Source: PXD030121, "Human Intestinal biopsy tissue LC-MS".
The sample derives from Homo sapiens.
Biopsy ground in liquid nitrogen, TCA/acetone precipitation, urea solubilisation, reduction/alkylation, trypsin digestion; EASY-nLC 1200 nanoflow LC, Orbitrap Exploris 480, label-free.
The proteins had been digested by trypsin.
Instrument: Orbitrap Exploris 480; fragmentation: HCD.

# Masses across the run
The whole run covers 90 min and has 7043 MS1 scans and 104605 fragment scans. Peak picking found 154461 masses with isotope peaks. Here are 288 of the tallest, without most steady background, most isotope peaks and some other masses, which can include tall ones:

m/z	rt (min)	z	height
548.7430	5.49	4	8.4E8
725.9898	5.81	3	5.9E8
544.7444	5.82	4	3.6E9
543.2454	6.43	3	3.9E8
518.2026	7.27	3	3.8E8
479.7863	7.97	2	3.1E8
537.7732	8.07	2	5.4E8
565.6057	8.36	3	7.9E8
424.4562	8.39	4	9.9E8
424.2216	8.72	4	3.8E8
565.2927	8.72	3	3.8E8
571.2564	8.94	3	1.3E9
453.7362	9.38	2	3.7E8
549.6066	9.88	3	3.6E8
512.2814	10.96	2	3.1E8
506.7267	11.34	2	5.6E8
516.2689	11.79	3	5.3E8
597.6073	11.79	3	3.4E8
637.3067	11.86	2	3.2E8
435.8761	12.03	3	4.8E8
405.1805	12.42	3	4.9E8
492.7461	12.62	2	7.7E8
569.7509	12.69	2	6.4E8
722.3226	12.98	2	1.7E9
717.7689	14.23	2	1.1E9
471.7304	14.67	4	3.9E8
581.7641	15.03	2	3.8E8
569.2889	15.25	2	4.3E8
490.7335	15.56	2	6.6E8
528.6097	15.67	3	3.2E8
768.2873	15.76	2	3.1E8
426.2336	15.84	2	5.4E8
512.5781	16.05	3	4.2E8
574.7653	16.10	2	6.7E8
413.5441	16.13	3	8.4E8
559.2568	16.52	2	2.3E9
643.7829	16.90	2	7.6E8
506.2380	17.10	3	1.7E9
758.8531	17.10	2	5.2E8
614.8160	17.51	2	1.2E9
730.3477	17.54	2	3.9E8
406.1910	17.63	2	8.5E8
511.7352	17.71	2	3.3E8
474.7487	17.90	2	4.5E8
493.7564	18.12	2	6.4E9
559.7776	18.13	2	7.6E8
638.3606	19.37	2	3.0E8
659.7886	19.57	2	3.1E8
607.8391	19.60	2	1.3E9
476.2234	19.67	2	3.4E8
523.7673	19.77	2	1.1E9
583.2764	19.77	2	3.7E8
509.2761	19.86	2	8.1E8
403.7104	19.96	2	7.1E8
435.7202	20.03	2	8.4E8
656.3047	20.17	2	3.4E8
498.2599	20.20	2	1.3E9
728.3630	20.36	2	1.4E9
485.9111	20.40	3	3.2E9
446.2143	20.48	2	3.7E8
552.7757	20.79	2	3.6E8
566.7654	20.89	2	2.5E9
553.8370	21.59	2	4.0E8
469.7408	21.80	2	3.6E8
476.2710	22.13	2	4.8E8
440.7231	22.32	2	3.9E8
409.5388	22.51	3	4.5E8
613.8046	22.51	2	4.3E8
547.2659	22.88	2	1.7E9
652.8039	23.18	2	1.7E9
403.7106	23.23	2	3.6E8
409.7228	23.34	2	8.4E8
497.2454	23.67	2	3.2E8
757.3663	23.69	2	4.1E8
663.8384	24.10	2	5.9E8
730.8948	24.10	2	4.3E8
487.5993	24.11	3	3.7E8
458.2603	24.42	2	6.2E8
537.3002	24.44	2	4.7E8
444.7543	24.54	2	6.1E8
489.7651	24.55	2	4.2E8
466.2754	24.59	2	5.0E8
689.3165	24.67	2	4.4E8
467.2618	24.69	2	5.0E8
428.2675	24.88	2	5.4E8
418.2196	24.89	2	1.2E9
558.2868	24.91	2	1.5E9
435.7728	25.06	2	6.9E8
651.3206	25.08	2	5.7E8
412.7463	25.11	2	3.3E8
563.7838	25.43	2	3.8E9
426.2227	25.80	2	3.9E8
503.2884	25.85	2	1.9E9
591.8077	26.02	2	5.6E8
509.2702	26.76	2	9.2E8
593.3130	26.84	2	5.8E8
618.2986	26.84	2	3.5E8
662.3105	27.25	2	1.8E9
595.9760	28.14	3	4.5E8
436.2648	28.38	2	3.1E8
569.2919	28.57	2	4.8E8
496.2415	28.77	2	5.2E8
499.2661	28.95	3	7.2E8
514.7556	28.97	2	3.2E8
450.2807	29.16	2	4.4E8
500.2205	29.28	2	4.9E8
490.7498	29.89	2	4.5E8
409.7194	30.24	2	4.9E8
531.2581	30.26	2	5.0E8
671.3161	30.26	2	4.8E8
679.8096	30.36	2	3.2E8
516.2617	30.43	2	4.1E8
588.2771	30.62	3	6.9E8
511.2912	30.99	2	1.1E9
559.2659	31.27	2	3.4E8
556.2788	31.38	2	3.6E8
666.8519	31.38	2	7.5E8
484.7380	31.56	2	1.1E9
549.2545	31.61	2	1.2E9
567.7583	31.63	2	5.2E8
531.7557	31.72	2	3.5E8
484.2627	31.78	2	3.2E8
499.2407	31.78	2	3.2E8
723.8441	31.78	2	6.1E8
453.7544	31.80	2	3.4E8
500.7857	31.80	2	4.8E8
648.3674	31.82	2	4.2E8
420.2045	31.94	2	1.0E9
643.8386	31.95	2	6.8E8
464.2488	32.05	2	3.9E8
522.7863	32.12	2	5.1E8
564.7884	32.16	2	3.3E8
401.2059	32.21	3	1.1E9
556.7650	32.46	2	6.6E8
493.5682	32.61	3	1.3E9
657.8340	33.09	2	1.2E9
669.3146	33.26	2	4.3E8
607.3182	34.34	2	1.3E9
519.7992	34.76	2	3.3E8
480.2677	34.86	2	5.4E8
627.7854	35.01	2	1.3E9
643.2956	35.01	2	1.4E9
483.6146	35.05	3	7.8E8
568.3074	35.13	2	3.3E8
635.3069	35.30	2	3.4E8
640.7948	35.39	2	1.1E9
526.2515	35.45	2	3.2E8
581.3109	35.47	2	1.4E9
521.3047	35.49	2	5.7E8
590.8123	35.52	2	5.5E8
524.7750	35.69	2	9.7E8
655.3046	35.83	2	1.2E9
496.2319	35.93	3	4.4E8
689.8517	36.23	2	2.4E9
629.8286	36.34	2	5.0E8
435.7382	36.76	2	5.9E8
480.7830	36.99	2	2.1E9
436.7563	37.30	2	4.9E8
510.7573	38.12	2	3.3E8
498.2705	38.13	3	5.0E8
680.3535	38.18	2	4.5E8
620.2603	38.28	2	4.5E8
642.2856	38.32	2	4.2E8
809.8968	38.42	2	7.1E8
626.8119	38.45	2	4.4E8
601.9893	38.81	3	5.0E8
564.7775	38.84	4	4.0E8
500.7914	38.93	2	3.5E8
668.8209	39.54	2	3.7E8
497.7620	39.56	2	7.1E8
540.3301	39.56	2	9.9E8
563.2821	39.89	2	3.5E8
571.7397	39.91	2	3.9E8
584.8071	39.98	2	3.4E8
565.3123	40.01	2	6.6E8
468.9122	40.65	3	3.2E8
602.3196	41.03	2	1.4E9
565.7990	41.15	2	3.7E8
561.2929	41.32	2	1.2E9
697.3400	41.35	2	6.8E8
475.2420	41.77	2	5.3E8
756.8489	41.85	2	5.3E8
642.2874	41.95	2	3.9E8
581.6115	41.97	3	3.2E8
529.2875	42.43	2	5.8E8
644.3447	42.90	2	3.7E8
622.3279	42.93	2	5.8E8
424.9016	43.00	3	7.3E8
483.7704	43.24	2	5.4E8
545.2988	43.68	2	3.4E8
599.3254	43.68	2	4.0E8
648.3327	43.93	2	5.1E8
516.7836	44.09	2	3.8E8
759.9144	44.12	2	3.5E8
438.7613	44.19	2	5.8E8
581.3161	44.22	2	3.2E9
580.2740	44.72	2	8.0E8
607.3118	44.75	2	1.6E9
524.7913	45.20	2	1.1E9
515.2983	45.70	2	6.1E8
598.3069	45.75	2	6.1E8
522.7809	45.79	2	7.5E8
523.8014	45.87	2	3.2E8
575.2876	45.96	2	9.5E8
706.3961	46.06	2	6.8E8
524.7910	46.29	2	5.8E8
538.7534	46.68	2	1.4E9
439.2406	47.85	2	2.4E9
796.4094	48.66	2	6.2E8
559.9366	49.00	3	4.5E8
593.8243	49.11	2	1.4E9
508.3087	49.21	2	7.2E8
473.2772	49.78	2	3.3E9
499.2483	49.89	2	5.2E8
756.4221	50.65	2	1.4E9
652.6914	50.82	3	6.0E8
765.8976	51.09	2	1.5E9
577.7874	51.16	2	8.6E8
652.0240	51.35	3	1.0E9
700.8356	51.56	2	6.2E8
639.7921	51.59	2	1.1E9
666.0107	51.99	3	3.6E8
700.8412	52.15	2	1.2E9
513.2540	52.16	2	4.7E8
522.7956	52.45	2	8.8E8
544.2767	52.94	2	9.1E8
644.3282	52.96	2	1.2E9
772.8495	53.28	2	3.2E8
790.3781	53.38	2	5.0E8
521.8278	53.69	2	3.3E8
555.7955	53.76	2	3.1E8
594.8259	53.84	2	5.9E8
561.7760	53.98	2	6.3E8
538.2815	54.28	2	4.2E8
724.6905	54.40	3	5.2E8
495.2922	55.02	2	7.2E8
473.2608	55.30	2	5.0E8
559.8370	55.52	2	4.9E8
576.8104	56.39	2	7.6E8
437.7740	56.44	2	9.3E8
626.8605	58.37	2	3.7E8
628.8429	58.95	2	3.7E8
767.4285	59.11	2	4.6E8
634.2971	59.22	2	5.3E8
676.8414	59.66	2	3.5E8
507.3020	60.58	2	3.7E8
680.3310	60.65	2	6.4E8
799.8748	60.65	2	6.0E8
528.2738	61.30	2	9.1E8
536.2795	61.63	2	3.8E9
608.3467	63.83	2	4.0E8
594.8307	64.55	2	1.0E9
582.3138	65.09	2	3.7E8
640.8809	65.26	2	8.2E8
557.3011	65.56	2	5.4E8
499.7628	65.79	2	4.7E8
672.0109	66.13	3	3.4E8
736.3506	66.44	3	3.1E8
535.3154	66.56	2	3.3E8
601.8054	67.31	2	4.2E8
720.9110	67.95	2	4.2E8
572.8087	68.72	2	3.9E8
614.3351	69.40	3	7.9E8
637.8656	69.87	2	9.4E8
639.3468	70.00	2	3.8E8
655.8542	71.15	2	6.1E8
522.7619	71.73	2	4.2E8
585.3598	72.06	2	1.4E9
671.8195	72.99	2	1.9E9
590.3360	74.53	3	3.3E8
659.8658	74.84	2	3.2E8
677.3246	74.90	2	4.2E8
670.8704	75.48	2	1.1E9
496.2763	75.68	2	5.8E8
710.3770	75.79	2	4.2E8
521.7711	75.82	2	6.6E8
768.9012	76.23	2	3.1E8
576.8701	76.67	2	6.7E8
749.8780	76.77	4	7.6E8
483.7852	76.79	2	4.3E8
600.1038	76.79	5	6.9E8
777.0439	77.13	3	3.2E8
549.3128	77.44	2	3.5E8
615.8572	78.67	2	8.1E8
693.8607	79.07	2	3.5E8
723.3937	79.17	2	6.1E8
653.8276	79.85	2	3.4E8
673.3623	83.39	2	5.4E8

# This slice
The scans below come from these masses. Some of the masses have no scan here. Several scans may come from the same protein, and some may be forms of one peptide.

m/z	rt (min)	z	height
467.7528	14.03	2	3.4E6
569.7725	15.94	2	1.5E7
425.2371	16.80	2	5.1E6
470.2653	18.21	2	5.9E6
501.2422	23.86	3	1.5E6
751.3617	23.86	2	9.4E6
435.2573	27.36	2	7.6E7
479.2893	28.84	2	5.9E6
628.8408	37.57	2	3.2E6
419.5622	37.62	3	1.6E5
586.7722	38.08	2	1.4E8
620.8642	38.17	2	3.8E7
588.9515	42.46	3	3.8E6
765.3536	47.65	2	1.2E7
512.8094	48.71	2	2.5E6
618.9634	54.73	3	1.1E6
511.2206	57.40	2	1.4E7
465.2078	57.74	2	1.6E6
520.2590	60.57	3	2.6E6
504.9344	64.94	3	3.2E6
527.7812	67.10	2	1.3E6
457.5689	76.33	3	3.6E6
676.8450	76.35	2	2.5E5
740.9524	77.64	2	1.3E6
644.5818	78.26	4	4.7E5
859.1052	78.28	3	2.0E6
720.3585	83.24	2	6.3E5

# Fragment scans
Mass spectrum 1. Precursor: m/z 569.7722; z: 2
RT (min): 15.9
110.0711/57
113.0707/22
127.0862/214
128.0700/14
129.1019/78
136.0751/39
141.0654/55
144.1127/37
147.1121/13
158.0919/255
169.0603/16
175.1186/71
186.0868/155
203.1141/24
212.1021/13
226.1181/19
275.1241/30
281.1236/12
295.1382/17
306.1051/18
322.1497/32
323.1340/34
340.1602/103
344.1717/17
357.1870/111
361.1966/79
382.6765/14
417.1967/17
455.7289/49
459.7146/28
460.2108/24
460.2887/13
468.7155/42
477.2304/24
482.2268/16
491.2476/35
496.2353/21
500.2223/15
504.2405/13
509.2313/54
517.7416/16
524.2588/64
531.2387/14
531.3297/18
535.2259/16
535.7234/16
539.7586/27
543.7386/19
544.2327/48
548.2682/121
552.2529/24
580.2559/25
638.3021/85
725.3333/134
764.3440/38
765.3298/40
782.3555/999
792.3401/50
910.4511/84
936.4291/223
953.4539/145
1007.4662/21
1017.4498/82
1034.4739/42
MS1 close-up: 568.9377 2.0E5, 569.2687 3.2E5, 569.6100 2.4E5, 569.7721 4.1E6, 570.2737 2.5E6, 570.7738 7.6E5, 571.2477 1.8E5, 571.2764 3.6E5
Shortlist: {"NAK[+43.0058]GSNYWR": "very likely"}
Annotated peaks: y1 (175.1186); y2 (361.1966); y3 (524.2588); y4 (638.3021); y5 (725.3333); y6 (782.3555); y7 (953.4539); y7²⁺ (477.2304); b2 (186.0868); b3 (357.1870); y2-NH3 (344.1717); y6-H2O (764.3440); y6-NH3 (765.3298); y6-H2O²⁺ (382.6765); y7-NH3 (936.4291); y7-NH3²⁺ (468.7155); y8-NH3 (1007.4662); y8-NH3²⁺ (504.2405); b2-NH3 (169.0603); b3-NH3 (340.1602); a2 (158.0919); imm. Y (136.0751)

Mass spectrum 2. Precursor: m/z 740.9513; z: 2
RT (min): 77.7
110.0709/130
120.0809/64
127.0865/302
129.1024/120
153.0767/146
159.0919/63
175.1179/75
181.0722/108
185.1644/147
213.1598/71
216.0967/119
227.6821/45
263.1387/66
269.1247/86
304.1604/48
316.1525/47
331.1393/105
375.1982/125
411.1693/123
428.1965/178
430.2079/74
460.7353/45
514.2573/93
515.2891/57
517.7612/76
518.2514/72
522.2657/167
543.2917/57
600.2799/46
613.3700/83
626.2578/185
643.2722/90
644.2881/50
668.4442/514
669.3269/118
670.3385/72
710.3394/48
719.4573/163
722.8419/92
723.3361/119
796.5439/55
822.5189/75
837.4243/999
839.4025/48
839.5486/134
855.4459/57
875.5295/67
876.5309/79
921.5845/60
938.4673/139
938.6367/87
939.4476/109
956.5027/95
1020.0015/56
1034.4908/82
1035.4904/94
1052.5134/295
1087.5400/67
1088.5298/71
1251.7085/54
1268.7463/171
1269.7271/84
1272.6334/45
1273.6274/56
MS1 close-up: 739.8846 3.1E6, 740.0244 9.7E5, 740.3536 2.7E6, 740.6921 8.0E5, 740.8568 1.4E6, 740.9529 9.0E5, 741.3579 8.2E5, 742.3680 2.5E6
Shortlist: {"LVSGWVK[+43.0058]PIIIGR": "toss-up"}
Annotated peaks: y1 (175.1179); y6 (668.4442); y7 (839.5486); y11 (1268.7463); b2 (213.1598); b5 (543.2917); y7-NH3 (822.5189); y8-NH3 (921.5845); y11-NH3 (1251.7085); a2 (185.1644); imm. W (159.0919)

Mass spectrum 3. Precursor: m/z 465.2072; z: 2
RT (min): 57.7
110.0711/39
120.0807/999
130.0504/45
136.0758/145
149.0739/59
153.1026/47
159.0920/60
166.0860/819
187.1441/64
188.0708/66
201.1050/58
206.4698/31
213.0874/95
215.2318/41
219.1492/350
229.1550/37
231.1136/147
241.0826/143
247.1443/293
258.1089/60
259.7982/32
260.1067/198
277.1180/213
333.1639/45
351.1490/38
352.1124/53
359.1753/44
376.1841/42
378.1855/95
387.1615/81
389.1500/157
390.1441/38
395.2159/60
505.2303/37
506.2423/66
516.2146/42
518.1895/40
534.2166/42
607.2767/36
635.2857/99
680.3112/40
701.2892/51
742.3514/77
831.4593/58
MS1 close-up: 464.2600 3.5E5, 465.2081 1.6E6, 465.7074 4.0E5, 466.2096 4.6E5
Shortlist: {"FVMQEEF": "very likely"}
Annotated peaks: y1 (166.0860); b2 (247.1443); b3 (378.1855); b4 (506.2423); b5 (635.2857); y2-H2O (277.1180); y4-H2O (534.2166); a2 (219.1492); internal QE (258.1089); internal MQ (260.1067); internal VMQ (359.1753); internal MQE (389.1500); internal MQEE (518.1895); imm. F (120.0807)

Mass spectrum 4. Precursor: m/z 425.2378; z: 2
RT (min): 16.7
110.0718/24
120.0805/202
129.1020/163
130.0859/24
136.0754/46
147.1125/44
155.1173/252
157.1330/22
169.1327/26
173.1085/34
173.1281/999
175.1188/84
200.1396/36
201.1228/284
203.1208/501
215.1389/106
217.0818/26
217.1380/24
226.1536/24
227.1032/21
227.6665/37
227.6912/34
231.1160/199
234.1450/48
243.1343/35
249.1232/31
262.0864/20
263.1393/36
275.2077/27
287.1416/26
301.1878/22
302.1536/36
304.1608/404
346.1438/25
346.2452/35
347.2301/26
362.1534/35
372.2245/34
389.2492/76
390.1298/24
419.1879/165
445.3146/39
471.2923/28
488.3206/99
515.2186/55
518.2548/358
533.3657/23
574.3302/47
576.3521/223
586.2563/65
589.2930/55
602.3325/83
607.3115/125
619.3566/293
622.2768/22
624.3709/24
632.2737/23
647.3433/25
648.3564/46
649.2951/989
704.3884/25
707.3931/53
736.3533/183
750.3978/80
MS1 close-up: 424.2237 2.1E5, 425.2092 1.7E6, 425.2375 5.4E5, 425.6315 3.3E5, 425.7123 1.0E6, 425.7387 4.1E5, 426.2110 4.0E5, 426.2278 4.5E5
Shortlist: {"VMMVAK[+43.0058]K": "very likely"}
Annotated peaks: y1 (147.1125); y3 (389.2492); y4 (488.3206); y5 (619.3566); y6 (750.3978); b2 (231.1160); b3 (362.1534); y1-H2O (129.1020); y1-NH3 (130.0859); y2-NH3 (301.1878); y3-NH3 (372.2245); y4-NH3 (471.2923); y5-NH3 (602.3325); a2 (203.1208); internal MVA (302.1536)

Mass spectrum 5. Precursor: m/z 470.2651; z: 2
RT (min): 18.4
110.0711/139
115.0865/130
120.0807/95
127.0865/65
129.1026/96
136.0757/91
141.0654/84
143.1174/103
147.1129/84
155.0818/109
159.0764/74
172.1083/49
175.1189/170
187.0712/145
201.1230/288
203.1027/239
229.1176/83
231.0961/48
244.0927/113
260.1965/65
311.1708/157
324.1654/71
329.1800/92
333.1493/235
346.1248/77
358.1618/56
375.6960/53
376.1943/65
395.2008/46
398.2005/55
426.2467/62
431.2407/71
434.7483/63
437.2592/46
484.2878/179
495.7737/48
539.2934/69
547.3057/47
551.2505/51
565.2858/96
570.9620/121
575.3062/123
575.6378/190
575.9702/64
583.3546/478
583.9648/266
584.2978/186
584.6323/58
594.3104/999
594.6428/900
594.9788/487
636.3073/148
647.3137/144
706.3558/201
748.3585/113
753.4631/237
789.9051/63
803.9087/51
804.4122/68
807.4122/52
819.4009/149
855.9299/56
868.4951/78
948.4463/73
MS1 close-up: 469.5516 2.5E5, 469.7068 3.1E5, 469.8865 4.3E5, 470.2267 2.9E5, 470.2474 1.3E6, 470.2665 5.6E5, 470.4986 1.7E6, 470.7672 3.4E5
Shortlist: {"ADGIVSHLK": "near certain"}
Annotated peaks: y1 (147.1129); y2 (260.1965); y4 (484.2878); y5 (583.3546); y7 (753.4631); y8 (868.4951); y8²⁺ (434.7483); b2 (187.0712); b3 (244.0927); y1-H2O (129.1026); a2 (159.0764); imm. H (110.0711)

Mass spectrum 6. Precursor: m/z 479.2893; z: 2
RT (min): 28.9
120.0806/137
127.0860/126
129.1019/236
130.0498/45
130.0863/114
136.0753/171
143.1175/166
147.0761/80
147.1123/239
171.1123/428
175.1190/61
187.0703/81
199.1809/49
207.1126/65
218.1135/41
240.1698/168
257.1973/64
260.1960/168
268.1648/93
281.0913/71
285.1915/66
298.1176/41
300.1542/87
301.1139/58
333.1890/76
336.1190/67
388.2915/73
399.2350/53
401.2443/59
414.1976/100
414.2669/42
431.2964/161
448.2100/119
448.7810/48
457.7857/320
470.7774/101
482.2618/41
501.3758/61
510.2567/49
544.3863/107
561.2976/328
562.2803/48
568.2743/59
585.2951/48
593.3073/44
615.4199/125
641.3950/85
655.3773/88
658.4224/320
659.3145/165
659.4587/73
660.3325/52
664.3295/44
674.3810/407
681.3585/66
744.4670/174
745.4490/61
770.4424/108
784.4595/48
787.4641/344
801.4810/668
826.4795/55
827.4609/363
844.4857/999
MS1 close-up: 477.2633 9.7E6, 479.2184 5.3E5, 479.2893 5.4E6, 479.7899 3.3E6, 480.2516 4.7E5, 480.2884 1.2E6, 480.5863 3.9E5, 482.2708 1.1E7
Shortlist: {"LGENLK[+43.0058]IK": "very likely"}
Annotated peaks: y1 (147.1123); y2 (260.1960); y3 (431.2964); y5 (658.4224); y6 (787.4641); y7 (844.4857); b2 (171.1123); b3 (300.1542); b4 (414.1976); y1-H2O (129.1019); y1-NH3 (130.0863); y3-NH3 (414.2669); y5-NH3 (641.3950); y6-NH3 (770.4424); y7-H2O (826.4795); y7-NH3 (827.4609); b5-NH3 (510.2567); b6-NH3 (681.3585); a2 (143.1175); prec-NH3²⁺ (470.7774); internal GE (187.0703); internal LK[+43.0058]-CO (257.1973); internal LK[+43.0058] (285.1915); internal GEN (301.1139); internal NLK[+43.0058] (399.2350)

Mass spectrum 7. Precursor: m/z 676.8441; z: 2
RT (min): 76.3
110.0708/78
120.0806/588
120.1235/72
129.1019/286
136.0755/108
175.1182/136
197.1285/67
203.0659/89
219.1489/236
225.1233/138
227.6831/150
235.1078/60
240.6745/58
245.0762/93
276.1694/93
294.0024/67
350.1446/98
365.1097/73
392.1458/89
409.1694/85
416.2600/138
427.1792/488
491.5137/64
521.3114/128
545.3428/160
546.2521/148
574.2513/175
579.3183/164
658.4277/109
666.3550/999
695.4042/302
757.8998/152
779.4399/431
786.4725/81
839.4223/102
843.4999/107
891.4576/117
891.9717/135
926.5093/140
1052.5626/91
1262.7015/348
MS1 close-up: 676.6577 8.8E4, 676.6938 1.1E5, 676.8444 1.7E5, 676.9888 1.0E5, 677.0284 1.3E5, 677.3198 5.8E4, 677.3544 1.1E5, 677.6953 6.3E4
Shortlist: {"[-18.0106]-ELSDFISYLQR": "likely"}
Annotated peaks: y1 (175.1182); y3 (416.2600); y4 (579.3183); y5 (666.3550); y6 (779.4399); y7 (926.5093); b2 (225.1233); b4 (427.1792); b5 (574.2513); b4-H2O (409.1694); a2 (197.1285); a5 (546.2521); internal SD (203.0659); imm. F (120.0806); imm. Y (136.0755)

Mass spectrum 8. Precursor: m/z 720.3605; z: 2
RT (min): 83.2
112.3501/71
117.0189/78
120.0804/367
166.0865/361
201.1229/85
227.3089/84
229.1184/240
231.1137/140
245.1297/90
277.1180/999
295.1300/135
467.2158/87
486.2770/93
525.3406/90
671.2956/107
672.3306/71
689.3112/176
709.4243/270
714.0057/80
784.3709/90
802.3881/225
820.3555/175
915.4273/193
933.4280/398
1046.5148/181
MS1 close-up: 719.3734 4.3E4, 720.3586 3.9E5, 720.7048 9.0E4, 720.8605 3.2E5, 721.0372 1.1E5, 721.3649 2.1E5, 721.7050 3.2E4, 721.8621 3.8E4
Shortlist: {"ISDTGSAGLMLVEF": "near certain"}
Annotated peaks: y1 (166.0865); y2 (295.1300); b2 (201.1229); b8 (689.3112); b9 (802.3881); b10 (933.4280); b11 (1046.5148); y2-H2O (277.1180); b8-H2O (671.2956); b9-H2O (784.3709); b10-H2O (915.4273); internal VE (229.1184); internal LM (245.1297); imm. F (120.0804)

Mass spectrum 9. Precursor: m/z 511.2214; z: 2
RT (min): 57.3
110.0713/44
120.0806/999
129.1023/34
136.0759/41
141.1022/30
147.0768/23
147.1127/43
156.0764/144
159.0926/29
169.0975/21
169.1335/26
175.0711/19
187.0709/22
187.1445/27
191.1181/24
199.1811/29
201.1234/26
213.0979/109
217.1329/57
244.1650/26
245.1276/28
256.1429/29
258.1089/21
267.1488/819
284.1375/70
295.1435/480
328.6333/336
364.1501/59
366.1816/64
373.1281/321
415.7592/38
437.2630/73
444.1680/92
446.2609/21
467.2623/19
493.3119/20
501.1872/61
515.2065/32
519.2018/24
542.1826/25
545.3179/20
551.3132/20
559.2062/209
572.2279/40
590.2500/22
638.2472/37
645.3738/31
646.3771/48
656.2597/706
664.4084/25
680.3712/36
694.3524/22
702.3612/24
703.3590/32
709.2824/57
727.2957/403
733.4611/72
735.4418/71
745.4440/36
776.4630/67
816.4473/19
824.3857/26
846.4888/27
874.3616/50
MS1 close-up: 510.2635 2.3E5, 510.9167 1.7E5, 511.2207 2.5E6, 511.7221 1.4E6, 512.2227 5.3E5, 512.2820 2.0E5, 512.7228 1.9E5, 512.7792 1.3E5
Shortlist: {"FFAPWC[+57.0215]GH": "near certain"}
Annotated peaks: y1 (156.0764); y2 (213.0979); y3 (373.1281); y4 (559.2062); y5 (656.2597); y5²⁺ (328.6333); y6 (727.2957); y6²⁺ (364.1501); y7 (874.3616); b2 (295.1435); b3 (366.1816); a2 (267.1488); internal AP-CO (141.1022); internal AP (169.0975); internal PW-CO (256.1429); internal PW (284.1375); internal PWC[+57.0215] (444.1680); internal PWC[+57.0215]G (501.1872); internal APWC[+57.0215] (515.2065); imm. H (110.0713); imm. F (120.0806); imm. W (159.0926)

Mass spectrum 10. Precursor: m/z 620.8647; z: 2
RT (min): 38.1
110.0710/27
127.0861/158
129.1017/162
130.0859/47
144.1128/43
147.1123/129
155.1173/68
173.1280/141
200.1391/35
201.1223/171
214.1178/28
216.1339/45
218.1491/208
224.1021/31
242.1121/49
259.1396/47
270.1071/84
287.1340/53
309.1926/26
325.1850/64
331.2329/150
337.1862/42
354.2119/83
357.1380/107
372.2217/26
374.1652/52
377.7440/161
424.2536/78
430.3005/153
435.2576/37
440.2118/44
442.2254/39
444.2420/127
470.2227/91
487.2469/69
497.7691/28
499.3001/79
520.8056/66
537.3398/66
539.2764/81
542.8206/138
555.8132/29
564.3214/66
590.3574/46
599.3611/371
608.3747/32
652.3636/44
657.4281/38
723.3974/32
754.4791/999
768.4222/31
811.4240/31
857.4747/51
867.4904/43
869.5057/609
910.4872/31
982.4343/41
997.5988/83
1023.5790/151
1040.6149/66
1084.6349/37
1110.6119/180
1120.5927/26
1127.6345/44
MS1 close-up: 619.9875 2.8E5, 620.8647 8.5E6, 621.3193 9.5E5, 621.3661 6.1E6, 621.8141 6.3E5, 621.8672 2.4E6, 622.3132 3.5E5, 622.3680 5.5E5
Shortlist: {"LSK[+43.0058]DPNIVIAK": "toss-up", "[+43.0058]-LSKDPNIVIAK": "long shot"}
These differ only in where the modification sits.
Annotated peaks for the first candidate: y1 (147.1123); y2 (218.1491); y3 (331.2329); y4 (430.3005); y6 (657.4281); y7 (754.4791); y7²⁺ (377.7440); y8 (869.5057); y8²⁺ (435.2576); y9 (1040.6149); y9²⁺ (520.8056); y10 (1127.6345); y10²⁺ (564.3214); b2 (201.1223); b3 (372.2217); b4 (487.2469); b7 (811.4240); b8 (910.4872); b9 (1023.5790); y1-H2O (129.1017); y1-NH3 (130.0859); y2-H2O (200.1391); y10-NH3 (1110.6119); y10-NH3²⁺ (555.8132); b3-H2O (354.2119); b4-NH3 (470.2227); a2 (173.1280); internal SK[+43.0058] (259.1396); internal K[+43.0058]D (287.1340); internal PNI (325.1850); internal SK[+43.0058]D (374.1652); internal PNIV (424.2536); internal DPNI (440.2118); internal PNIVI (537.3398); internal PNIVIA (608.3747)

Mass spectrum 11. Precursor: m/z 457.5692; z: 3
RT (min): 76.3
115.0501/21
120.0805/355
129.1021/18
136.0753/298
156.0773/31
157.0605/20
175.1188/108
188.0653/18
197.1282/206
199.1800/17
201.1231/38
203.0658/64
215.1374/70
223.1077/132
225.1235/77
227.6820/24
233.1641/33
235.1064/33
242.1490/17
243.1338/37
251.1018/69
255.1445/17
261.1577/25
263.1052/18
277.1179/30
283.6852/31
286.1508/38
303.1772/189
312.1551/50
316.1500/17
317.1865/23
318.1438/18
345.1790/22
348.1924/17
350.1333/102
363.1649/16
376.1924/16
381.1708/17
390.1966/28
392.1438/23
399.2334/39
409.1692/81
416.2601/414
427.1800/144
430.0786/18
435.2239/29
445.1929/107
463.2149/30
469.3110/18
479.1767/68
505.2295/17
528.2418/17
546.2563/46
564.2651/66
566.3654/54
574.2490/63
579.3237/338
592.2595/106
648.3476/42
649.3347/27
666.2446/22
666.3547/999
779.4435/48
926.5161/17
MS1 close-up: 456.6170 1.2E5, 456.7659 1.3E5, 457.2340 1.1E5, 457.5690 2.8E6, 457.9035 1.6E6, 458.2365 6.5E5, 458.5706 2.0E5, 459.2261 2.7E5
Shortlist: {"ELSDFISYLQR": "near certain"}
Annotated peaks: y1 (175.1188); y2 (303.1772); y3 (416.2601); y4 (579.3237); y5 (666.3547); y6 (779.4435); y7 (926.5161); b2 (243.1338); b4 (445.1929); b5 (592.2595); y2-NH3 (286.1508); y3-NH3 (399.2334); y5-H2O (648.3476); y5-NH3 (649.3347); b2-H2O (225.1235); b3-H2O (312.1551); b4-H2O (427.1800); b5-H2O (574.2490); a2 (215.1374); a5 (564.2651); internal LS (201.1231); internal SD (203.0658); internal SY-CO (223.1077); internal FI-CO (233.1641); internal LQ (242.1490); internal SY (251.1018); internal FI (261.1577); internal LSD (316.1500); internal FIS (348.1924); internal SDF (350.1333); internal LSDF (463.2149); imm. F (120.0805); imm. Y (136.0753)

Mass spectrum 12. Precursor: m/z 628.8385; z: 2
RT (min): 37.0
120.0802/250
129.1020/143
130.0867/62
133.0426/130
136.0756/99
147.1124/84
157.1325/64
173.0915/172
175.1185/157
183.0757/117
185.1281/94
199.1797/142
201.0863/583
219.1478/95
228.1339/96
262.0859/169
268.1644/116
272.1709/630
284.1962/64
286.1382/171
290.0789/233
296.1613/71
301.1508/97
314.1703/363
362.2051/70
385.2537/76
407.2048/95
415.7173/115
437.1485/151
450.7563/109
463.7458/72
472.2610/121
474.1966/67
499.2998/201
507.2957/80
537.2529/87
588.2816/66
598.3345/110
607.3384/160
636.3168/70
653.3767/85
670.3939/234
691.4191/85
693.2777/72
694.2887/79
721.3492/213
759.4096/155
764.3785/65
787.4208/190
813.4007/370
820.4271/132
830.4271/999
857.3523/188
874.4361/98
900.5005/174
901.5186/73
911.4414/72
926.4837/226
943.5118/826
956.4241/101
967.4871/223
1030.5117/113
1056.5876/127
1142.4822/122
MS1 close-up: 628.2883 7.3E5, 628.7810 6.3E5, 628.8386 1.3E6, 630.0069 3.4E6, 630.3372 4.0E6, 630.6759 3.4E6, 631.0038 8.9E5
Shortlist: {"EAIIC[+57.0215]K[+43.0058]NIPR": "very likely"}
Annotated peaks: y1 (175.1185); y2 (272.1709); y3 (385.2537); y4 (499.2998); y5 (670.3939); y6 (830.4271); y6²⁺ (415.7173); y7 (943.5118); y7²⁺ (472.2610); y8 (1056.5876); b2 (201.0863); b3 (314.1703); y5-NH3 (653.3767); y6-NH3 (813.4007); y6-NH3²⁺ (407.2048); y7-NH3 (926.4837); y7-NH3²⁺ (463.7458); b2-H2O (183.0757); b3-H2O (296.1613); a2 (173.0915); internal AI-CO (157.1325); internal AI (185.1281); internal NI (228.1339); imm. C(cam) (133.0426)

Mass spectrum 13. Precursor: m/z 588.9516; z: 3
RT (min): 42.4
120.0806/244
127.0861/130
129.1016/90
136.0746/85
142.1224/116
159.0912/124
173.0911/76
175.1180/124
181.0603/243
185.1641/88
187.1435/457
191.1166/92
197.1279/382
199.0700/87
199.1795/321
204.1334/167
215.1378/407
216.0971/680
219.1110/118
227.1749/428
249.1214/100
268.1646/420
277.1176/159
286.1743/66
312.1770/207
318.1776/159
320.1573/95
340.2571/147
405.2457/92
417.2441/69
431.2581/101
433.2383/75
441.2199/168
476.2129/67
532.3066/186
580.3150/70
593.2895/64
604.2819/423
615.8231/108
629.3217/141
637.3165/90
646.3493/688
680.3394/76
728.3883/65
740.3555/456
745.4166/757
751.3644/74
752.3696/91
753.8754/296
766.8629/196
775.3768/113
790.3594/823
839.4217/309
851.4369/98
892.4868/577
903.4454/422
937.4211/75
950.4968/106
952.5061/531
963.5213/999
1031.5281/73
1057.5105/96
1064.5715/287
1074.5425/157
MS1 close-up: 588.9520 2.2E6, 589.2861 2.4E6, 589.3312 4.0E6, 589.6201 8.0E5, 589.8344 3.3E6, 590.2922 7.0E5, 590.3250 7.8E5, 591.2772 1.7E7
Shortlist: none found

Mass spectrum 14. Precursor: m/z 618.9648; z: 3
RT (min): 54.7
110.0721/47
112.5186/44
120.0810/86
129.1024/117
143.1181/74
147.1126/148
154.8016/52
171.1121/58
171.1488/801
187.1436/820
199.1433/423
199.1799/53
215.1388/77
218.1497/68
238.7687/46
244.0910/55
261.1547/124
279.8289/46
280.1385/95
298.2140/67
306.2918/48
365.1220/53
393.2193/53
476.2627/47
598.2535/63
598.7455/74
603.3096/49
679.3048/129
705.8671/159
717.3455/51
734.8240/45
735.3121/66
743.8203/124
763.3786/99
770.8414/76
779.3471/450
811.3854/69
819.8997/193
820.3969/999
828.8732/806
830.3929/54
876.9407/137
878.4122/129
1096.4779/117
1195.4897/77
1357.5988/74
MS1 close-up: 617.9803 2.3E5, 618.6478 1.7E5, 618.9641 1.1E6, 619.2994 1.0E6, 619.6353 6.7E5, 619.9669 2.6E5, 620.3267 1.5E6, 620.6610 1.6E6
Shortlist: {"VVVAENFDEIVNNENK and a sodium ion in place of a proton (+21.982 Da), position not fixed by the fragments": "very likely"}
Annotated peaks: y1 (147.1126); y2 (261.1547); y6 (717.3455); y9 (1096.4779); y11 (1357.5988); y11²⁺ (679.3048); y12²⁺ (743.8203); y13²⁺ (779.3471); y14²⁺ (828.8732); y15²⁺ (878.4122); b2 (199.1433); b3 (298.2140); y1-H2O (129.1024); y12-H2O²⁺ (734.8240); y12-NH3²⁺ (735.3121); y13-NH3²⁺ (770.8414); a2 (171.1488); internal VA-CO (143.1181); internal VA (171.1121); internal EN (244.0910); imm. F (120.0810)

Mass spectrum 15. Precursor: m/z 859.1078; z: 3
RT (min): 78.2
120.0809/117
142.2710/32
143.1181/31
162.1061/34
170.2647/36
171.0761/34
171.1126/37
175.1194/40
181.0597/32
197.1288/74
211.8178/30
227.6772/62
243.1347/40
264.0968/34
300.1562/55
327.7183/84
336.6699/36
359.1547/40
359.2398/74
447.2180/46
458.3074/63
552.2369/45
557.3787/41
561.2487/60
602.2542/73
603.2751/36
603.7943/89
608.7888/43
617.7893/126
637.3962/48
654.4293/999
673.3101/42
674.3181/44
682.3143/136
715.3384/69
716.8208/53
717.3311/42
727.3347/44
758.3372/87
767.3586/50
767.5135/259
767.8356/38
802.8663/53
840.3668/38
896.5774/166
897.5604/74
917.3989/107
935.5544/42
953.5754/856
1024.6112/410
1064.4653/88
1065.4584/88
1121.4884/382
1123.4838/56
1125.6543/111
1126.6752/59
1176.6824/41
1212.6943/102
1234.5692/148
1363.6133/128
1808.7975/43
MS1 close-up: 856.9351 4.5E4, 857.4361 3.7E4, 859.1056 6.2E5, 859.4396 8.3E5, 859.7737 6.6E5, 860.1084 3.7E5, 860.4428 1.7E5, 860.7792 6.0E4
Shortlist: {"TFSHELSDFGLESTAGEIPVVAIR": "near certain"}
Annotated peaks: y1 (175.1194); y3 (359.2398); y4 (458.3074); y5 (557.3787); y6 (654.4293); y6²⁺ (327.7183); y7 (767.5135); y9 (953.5754); y10 (1024.6112); y11 (1125.6543); y12 (1212.6943); b5 (602.2542); b6 (715.3384); b8 (917.3989); b9 (1064.4653); b10 (1121.4884); b10²⁺ (561.2487); b11 (1234.5692); b11²⁺ (617.7893); b12 (1363.6133); b12²⁺ (682.3143); b17 (1808.7975); y6-NH3 (637.3962); b10-H2O²⁺ (552.2369); b11-H2O²⁺ (608.7888); b12-H2O²⁺ (673.3101); b13-H2O²⁺ (716.8208); b15-H2O²⁺ (802.8663); internal GL-CO (143.1181); internal GL (171.1126); internal PV (197.1288); internal EL (243.1347); internal GLE (300.1562); internal TAGE (359.1547); imm. F (120.0809)

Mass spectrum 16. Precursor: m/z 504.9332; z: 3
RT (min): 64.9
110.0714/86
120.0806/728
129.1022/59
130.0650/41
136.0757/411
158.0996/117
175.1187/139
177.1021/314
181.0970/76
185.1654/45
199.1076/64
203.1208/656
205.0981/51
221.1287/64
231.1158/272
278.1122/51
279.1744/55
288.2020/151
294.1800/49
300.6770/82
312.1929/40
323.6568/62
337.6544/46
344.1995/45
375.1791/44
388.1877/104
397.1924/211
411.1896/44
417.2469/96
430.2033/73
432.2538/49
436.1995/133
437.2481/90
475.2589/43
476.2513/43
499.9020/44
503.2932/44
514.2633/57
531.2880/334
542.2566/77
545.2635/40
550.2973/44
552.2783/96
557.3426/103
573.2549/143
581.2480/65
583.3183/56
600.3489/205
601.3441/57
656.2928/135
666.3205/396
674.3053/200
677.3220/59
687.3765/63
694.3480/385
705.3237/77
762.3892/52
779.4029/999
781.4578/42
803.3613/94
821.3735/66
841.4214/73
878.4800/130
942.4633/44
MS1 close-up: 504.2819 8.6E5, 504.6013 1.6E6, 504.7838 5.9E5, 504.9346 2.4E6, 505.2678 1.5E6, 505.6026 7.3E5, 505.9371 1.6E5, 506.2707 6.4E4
Shortlist: {"GFPTIYFSPANK[+43.0058]K": "long shot", "GFPTIYFSPANKK[+43.0058]": "long shot"}
These differ only in where the modification sits.
Annotated peaks for the first candidate: y3 (432.2538); y4 (503.2932); y5 (600.3489); y5²⁺ (300.6770); y6 (687.3765); y6²⁺ (344.1995); b2 (205.0981); y1-H2O (129.1022); y5-NH3 (583.3183); a2 (177.1021); internal PTI-H2O (294.1800); internal PTI (312.1929); internal PTIY (475.2589); imm. F (120.0806); imm. Y (136.0757)

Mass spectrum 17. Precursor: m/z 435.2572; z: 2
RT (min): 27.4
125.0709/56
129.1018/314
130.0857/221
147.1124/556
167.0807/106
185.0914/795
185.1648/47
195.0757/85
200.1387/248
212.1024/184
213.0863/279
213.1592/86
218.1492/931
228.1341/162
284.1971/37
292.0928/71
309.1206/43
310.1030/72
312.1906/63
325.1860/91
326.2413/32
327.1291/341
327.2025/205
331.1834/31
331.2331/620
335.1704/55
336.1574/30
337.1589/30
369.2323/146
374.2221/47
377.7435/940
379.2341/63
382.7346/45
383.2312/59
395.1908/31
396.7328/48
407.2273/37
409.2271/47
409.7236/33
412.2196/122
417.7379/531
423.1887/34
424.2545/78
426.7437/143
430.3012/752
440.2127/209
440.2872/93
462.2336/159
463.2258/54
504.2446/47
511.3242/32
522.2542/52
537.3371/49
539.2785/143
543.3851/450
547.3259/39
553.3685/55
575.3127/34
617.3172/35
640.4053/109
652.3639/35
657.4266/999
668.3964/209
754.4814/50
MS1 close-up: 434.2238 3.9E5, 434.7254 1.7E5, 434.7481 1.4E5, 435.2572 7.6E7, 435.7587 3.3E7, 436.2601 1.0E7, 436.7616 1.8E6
Shortlist: {"DPNIVIAK": "near certain"}
Annotated peaks: y1 (147.1124); y2 (218.1492); y3 (331.2331); y4 (430.3012); y5 (543.3851); y6 (657.4266); y7 (754.4814); y7²⁺ (377.7435); b2 (213.0863); b3 (327.1291); b4 (440.2127); b5 (539.2785); b6 (652.3639); y1-H2O (129.1018); y1-NH3 (130.0857); y2-H2O (200.1387); y6-NH3 (640.4053); y7-NH3²⁺ (369.2323); b2-H2O (195.0757); b3-H2O (309.1206); b3-NH3 (310.1030); b4-NH3 (423.1887); b5-NH3 (522.2542); a2 (185.0914); a4 (412.2196); prec-NH3²⁺ (426.7437); internal IV-CO (185.1648); internal PN (212.1024); internal IV (213.1592); internal NI (228.1341); internal VIA (284.1971); internal PNI (325.1860); internal IVI (326.2413); internal NIV (327.2025); internal PNIV (424.2545); internal NIVI (440.2872); internal PNIVI (537.3371)

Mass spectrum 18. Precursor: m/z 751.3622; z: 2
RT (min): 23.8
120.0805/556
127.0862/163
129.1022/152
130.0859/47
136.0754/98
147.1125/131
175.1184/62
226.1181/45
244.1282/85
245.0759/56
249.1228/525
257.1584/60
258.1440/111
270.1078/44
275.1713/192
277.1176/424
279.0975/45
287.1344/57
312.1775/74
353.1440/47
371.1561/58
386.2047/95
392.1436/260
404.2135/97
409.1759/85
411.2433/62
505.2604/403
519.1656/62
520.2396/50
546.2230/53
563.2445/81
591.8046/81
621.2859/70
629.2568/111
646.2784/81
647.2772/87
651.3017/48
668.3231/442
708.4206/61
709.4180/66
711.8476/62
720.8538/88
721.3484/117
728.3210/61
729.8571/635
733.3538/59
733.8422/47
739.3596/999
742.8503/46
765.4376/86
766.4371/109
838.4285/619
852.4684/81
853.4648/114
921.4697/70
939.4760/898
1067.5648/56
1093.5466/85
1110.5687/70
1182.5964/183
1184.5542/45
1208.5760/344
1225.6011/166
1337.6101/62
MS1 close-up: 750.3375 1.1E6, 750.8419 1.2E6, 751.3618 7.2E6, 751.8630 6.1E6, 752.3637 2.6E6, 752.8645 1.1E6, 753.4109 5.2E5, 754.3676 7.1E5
Shortlist: {"FEDK[+43.0058]TVAYTEQK": "very likely"}
Annotated peaks: y1 (147.1125); y2 (275.1713); y3 (404.2135); y4 (505.2604); y5 (668.3231); y6 (739.3596); y7 (838.4285); y8 (939.4760); y9 (1110.5687); y10 (1225.6011); b2 (277.1176); b3 (392.1436); b4 (563.2445); y1-H2O (129.1022); y1-NH3 (130.0859); y2-H2O (257.1584); y2-NH3 (258.1440); y3-H2O (386.2047); y5-NH3 (651.3017); y6-H2O (721.3484); y8-H2O (921.4697); y9-NH3 (1093.5466); y10-NH3 (1208.5760); b4-NH3 (546.2230); b5-H2O (646.2784); a2 (249.1228); prec-NH3²⁺ (742.8503); internal ED (245.0759); internal DK[+43.0058] (287.1344); imm. F (120.0805); imm. Y (136.0754)

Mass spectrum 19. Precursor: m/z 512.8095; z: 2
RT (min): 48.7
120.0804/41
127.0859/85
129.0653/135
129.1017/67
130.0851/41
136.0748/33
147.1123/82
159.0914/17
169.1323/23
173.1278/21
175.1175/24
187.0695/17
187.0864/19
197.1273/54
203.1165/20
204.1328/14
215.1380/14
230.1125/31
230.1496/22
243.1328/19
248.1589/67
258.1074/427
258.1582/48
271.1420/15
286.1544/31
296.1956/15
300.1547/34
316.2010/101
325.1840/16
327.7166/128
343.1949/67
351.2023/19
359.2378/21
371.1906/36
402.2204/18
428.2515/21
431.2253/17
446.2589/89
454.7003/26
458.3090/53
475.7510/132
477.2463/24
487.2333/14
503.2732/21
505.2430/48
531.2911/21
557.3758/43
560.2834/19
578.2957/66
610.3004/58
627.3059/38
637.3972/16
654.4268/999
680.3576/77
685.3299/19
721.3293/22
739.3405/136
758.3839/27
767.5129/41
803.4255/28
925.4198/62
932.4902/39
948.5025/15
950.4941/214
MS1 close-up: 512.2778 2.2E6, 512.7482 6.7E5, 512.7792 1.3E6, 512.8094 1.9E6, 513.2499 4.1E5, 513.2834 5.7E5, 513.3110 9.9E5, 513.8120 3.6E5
Compared with scan 15, this peptide measures about 1550.70 Da lighter. The peaks in common include that scan's y1, y3, y4, y5, y6, y6²⁺ and y7. Shifted by that mass: that scan's b17 to 258.1074 (b3 here).
Shortlist: {"AGEIPVVAIR": "near certain"}
Annotated peaks: y1 (175.1175); y3 (359.2378); y4 (458.3090); y5 (557.3758); y6 (654.4268); y6²⁺ (327.7166); y7 (767.5129); b2 (129.0653); b3 (258.1074); b4 (371.1906); y6-NH3 (637.3972); a3 (230.1125); a4 (343.1949); internal PV-CO (169.1323); internal GE (187.0695); internal PV (197.1273); internal EI-CO (215.1380); internal EI (243.1328); internal PVV (296.1956); internal GEI (300.1547)

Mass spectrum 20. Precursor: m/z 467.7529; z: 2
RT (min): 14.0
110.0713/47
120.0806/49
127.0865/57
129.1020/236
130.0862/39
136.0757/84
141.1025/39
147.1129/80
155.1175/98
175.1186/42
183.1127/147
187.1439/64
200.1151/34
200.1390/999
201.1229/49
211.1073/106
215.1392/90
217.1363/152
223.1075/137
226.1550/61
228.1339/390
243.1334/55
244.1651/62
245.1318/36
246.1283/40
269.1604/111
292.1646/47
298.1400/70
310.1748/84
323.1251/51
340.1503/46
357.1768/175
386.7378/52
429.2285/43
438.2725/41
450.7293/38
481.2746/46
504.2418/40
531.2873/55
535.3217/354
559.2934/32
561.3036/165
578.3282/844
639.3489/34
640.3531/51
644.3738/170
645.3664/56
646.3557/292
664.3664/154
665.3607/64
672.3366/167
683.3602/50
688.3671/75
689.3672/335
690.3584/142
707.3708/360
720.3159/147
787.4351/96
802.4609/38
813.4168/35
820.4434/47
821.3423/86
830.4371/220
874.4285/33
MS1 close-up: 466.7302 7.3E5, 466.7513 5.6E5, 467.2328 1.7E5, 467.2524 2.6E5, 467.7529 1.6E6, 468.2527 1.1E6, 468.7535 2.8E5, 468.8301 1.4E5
Shortlist: {"NLEPK[+43.0058]YK": "very likely"}
Annotated peaks: y1 (147.1129); y2 (310.1748); y3 (481.2746); y4 (578.3282); y5 (707.3708); y6 (820.4434); b2 (228.1339); b3 (357.1768); y1-H2O (129.1020); y1-NH3 (130.0862); y2-H2O (292.1646); y4-NH3 (561.3036); y5-H2O (689.3672); b2-NH3 (211.1073); b3-NH3 (340.1503); a2 (200.1390); internal LE-CO (215.1392); internal LE (243.1334); internal PK[+43.0058] (269.1604); imm. Y (136.0757)

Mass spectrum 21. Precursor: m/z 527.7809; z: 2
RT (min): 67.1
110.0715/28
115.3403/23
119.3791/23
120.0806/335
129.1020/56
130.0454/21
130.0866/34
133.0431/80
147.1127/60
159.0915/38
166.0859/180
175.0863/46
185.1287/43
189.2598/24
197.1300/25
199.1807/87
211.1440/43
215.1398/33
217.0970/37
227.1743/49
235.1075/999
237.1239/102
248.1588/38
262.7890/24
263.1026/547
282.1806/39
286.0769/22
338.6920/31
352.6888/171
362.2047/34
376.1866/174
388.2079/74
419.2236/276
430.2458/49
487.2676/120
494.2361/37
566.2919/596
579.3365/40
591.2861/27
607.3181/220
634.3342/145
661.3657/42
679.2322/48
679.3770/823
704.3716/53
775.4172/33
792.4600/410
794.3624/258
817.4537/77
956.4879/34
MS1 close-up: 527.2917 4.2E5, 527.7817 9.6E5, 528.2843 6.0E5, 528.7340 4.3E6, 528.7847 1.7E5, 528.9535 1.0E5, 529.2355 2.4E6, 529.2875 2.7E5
Shortlist: {"FDLQEKFK": "likely"}
Annotated peaks: y1 (147.1127); y5 (679.3770); y6 (792.4600); b2 (263.1026); b3 (376.1866); y1-H2O (129.1020); y1-NH3 (130.0866); y5-H2O (661.3657); a2 (235.1075); imm. F (120.0806)
Probably co-isolated: DFC[+57.0215]FGPWK, charge 2, m/z 528.73; its peaks: y3 (430.2458); y4 (487.2676); y5 (634.3342); y6 (794.3624)

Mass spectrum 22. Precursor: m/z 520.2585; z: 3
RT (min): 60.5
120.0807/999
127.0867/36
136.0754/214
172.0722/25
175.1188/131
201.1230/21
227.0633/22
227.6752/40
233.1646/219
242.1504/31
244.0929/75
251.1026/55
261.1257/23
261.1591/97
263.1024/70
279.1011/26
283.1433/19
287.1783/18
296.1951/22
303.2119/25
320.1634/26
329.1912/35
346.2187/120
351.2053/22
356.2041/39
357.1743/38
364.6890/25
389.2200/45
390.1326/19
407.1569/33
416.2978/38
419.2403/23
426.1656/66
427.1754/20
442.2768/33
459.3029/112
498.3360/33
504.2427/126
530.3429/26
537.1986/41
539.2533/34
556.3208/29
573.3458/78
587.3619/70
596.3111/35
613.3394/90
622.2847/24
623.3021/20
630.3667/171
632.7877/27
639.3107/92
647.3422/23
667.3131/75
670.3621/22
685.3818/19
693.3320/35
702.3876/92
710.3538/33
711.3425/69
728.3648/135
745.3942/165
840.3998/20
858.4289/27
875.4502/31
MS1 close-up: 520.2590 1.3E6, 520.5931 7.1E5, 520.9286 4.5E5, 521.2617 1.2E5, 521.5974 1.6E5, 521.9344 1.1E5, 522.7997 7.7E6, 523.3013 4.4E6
Shortlist: {"FLQDYFDGNLK[+43.0058]R": "very likely"}
Annotated peaks: y1 (175.1188); y2 (346.2187); y3 (459.3029); y4 (573.3458); y4²⁺ (287.1783); y5 (630.3667); y6 (745.3942); b2 (261.1591); b3 (389.2200); b4 (504.2427); b5 (667.3131); y2-NH3 (329.1912); y3-NH3 (442.2768); y4-NH3 (556.3208); y5-NH3 (613.3394); y6-NH3 (728.3648); y6-NH3²⁺ (364.6890); a2 (233.1646); a5 (639.3107); internal GN (172.0722); internal LQ (242.1504); internal QD (244.0929); internal FD (263.1024); internal LQD (357.1743); internal QDY (407.1569); internal DYF (426.1656); imm. F (120.0807); imm. Y (136.0754)

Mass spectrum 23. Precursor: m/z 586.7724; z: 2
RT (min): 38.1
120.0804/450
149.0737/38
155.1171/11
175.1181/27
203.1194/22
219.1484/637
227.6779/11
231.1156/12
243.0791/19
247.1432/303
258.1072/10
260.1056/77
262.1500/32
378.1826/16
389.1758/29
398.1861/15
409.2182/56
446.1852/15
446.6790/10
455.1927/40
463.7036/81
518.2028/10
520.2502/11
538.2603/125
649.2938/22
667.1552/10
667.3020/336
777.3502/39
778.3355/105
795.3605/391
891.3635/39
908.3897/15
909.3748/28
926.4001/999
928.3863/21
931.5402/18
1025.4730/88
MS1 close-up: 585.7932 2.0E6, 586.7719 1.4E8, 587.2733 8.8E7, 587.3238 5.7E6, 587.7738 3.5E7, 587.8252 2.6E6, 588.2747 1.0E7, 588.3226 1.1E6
Compared with scan 3, this peptide measures about 243.13 Da heavier. Recurring here: scan 3's b2 and b3. Shifted by that mass: scan 3's y1 to 409.2182 (y3 here).
Shortlist: {"FVMQEEFSR": "near certain"}
Annotated peaks: y1 (175.1181); y2 (262.1500); y3 (409.2182); y4 (538.2603); y5 (667.3020); y6 (795.3605); y6²⁺ (398.1861); y7 (926.4001); y7²⁺ (463.7036); y8 (1025.4730); b2 (247.1432); b3 (378.1826); y4-H2O (520.2502); y5-H2O (649.2938); y6-H2O (777.3502); y6-NH3 (778.3355); y6-H2O²⁺ (389.1758); y7-H2O (908.3897); y7-NH3 (909.3748); y7-NH3²⁺ (455.1927); a2 (219.1484); internal VM-CO (203.1194); internal VM (231.1156); internal QE (258.1072); internal MQ (260.1056); imm. F (120.0804)

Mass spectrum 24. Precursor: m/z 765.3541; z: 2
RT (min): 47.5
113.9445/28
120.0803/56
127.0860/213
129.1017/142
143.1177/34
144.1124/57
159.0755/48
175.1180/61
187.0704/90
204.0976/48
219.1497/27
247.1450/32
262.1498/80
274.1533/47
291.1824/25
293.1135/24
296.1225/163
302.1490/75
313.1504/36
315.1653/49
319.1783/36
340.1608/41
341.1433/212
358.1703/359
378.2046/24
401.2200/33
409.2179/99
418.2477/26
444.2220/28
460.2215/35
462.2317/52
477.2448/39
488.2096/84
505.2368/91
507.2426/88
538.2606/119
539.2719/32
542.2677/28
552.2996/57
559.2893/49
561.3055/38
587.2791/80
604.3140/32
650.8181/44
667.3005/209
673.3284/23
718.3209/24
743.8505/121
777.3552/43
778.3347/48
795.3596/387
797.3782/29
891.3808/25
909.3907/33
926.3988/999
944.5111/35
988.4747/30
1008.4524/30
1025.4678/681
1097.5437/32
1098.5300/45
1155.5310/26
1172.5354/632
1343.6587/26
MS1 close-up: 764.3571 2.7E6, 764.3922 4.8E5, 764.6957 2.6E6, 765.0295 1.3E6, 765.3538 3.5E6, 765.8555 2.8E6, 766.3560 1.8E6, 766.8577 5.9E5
Compared with scan 23, the neutral mass is about 357.16 Da heavier. The peaks in common include scan 23's y1, y2, y3, y4, y5, y6, y7 and y8.
Shortlist: {"GEK[+43.0058]FVMQEEFSR": "very likely"}
Annotated peaks: y1 (175.1180); y2 (262.1498); y3 (409.2179); y4 (538.2606); y5 (667.3005); y6 (795.3596); y7 (926.3988); y8 (1025.4678); y9 (1172.5354); b2 (187.0704); b3 (358.1703); b4 (505.2368); y6-H2O (777.3552); y6-NH3 (778.3347); b3-H2O (340.1608); b3-NH3 (341.1433); b4-NH3 (488.2096); b5-NH3 (587.2791); b6-NH3 (718.3209); a2 (159.0755); a4 (477.2448); internal FV-CO (219.1497); internal FV (247.1450); imm. F (120.0803)

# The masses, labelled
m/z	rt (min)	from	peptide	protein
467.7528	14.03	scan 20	NLEPK[+43.0058]YK	PDIA3
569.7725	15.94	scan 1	NAK[+43.0058]GSNYWR	PDIA3
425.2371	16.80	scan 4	VMMVAK[+43.0058]K	PDIA3
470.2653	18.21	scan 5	ADGIVSHLK	PDIA3
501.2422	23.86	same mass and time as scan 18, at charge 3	FEDK[+43.0058]TVAYTEQK	PDIA3
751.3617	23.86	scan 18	FEDK[+43.0058]TVAYTEQK	PDIA3
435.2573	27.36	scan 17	DPNIVIAK	PDIA3
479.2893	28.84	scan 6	LGENLK[+43.0058]IK	IDH1
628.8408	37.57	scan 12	EAIIC[+57.0215]K[+43.0058]NIPR	IDH1
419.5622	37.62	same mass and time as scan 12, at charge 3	EAIIC[+57.0215]K[+43.0058]NIPR	IDH1
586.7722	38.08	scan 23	FVMQEEFSR	PDIA3
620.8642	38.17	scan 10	LSK[+43.0058]DPNIVIAK (site uncertain)	PDIA3
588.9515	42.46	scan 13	no label	-
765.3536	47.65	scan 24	GEK[+43.0058]FVMQEEFSR	PDIA3
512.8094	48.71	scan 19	AGEIPVVAIR	PDIA3
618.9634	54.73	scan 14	VVVAENFDEIVNNENK with a sodium ion in place of a proton (+21.982 Da) (unlocalised)	PDIA3
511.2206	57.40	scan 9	FFAPWC[+57.0215]GH	PDIA3 (or a close relative)
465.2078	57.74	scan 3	FVMQEEF	PDIA3
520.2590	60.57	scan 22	FLQDYFDGNLK[+43.0058]R	PDIA3
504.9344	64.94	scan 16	GFPTIYFSPANK[+43.0058]K (only a guess)	PDIA3, if the peptide is right
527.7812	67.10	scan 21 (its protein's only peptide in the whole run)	FDLQEKFK (uncertain)	TNNT2, if the peptide is right (rests on one peptide)
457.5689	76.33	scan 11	ELSDFISYLQR	PDIA3
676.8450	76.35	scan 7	[-18.0106]-ELSDFISYLQR (uncertain)	PDIA3, if the peptide is right
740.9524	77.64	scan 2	LVSGWVK[+43.0058]PIIIGR (only a guess)	IDH1, if the peptide is right
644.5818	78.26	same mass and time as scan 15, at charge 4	TFSHELSDFGLESTAGEIPVVAIR	PDIA3
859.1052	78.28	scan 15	TFSHELSDFGLESTAGEIPVVAIR	PDIA3
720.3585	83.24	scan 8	ISDTGSAGLMLVEF	PDIA3

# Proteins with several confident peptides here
- Scans 1, 3, 4, 5, 8, 9, 10, 11, 14, 15, 17, 18, 19, 20, 22, 23 and 24: 17 peptides of Protein disulfide-isomerase A3 (PDIA3, P30101). These scans cover residues 39-59, 121-129, 215-226, 272-280, 283-289, 306-329, 333-344, 352-363, 380-395, 411-417, 423-433 and 472-482 of its 505 residues. 1 of the peptides could also come from a close relative. Scans 7 and 16 may belong here too.
- Scans 6 and 12: 2 peptides of Isocitrate dehydrogenase [NADP] cytoplasmic (IDH1, O75874). These scans cover residues 110-119 and 401-408 of its 414 residues. Scan 2 may belong here too.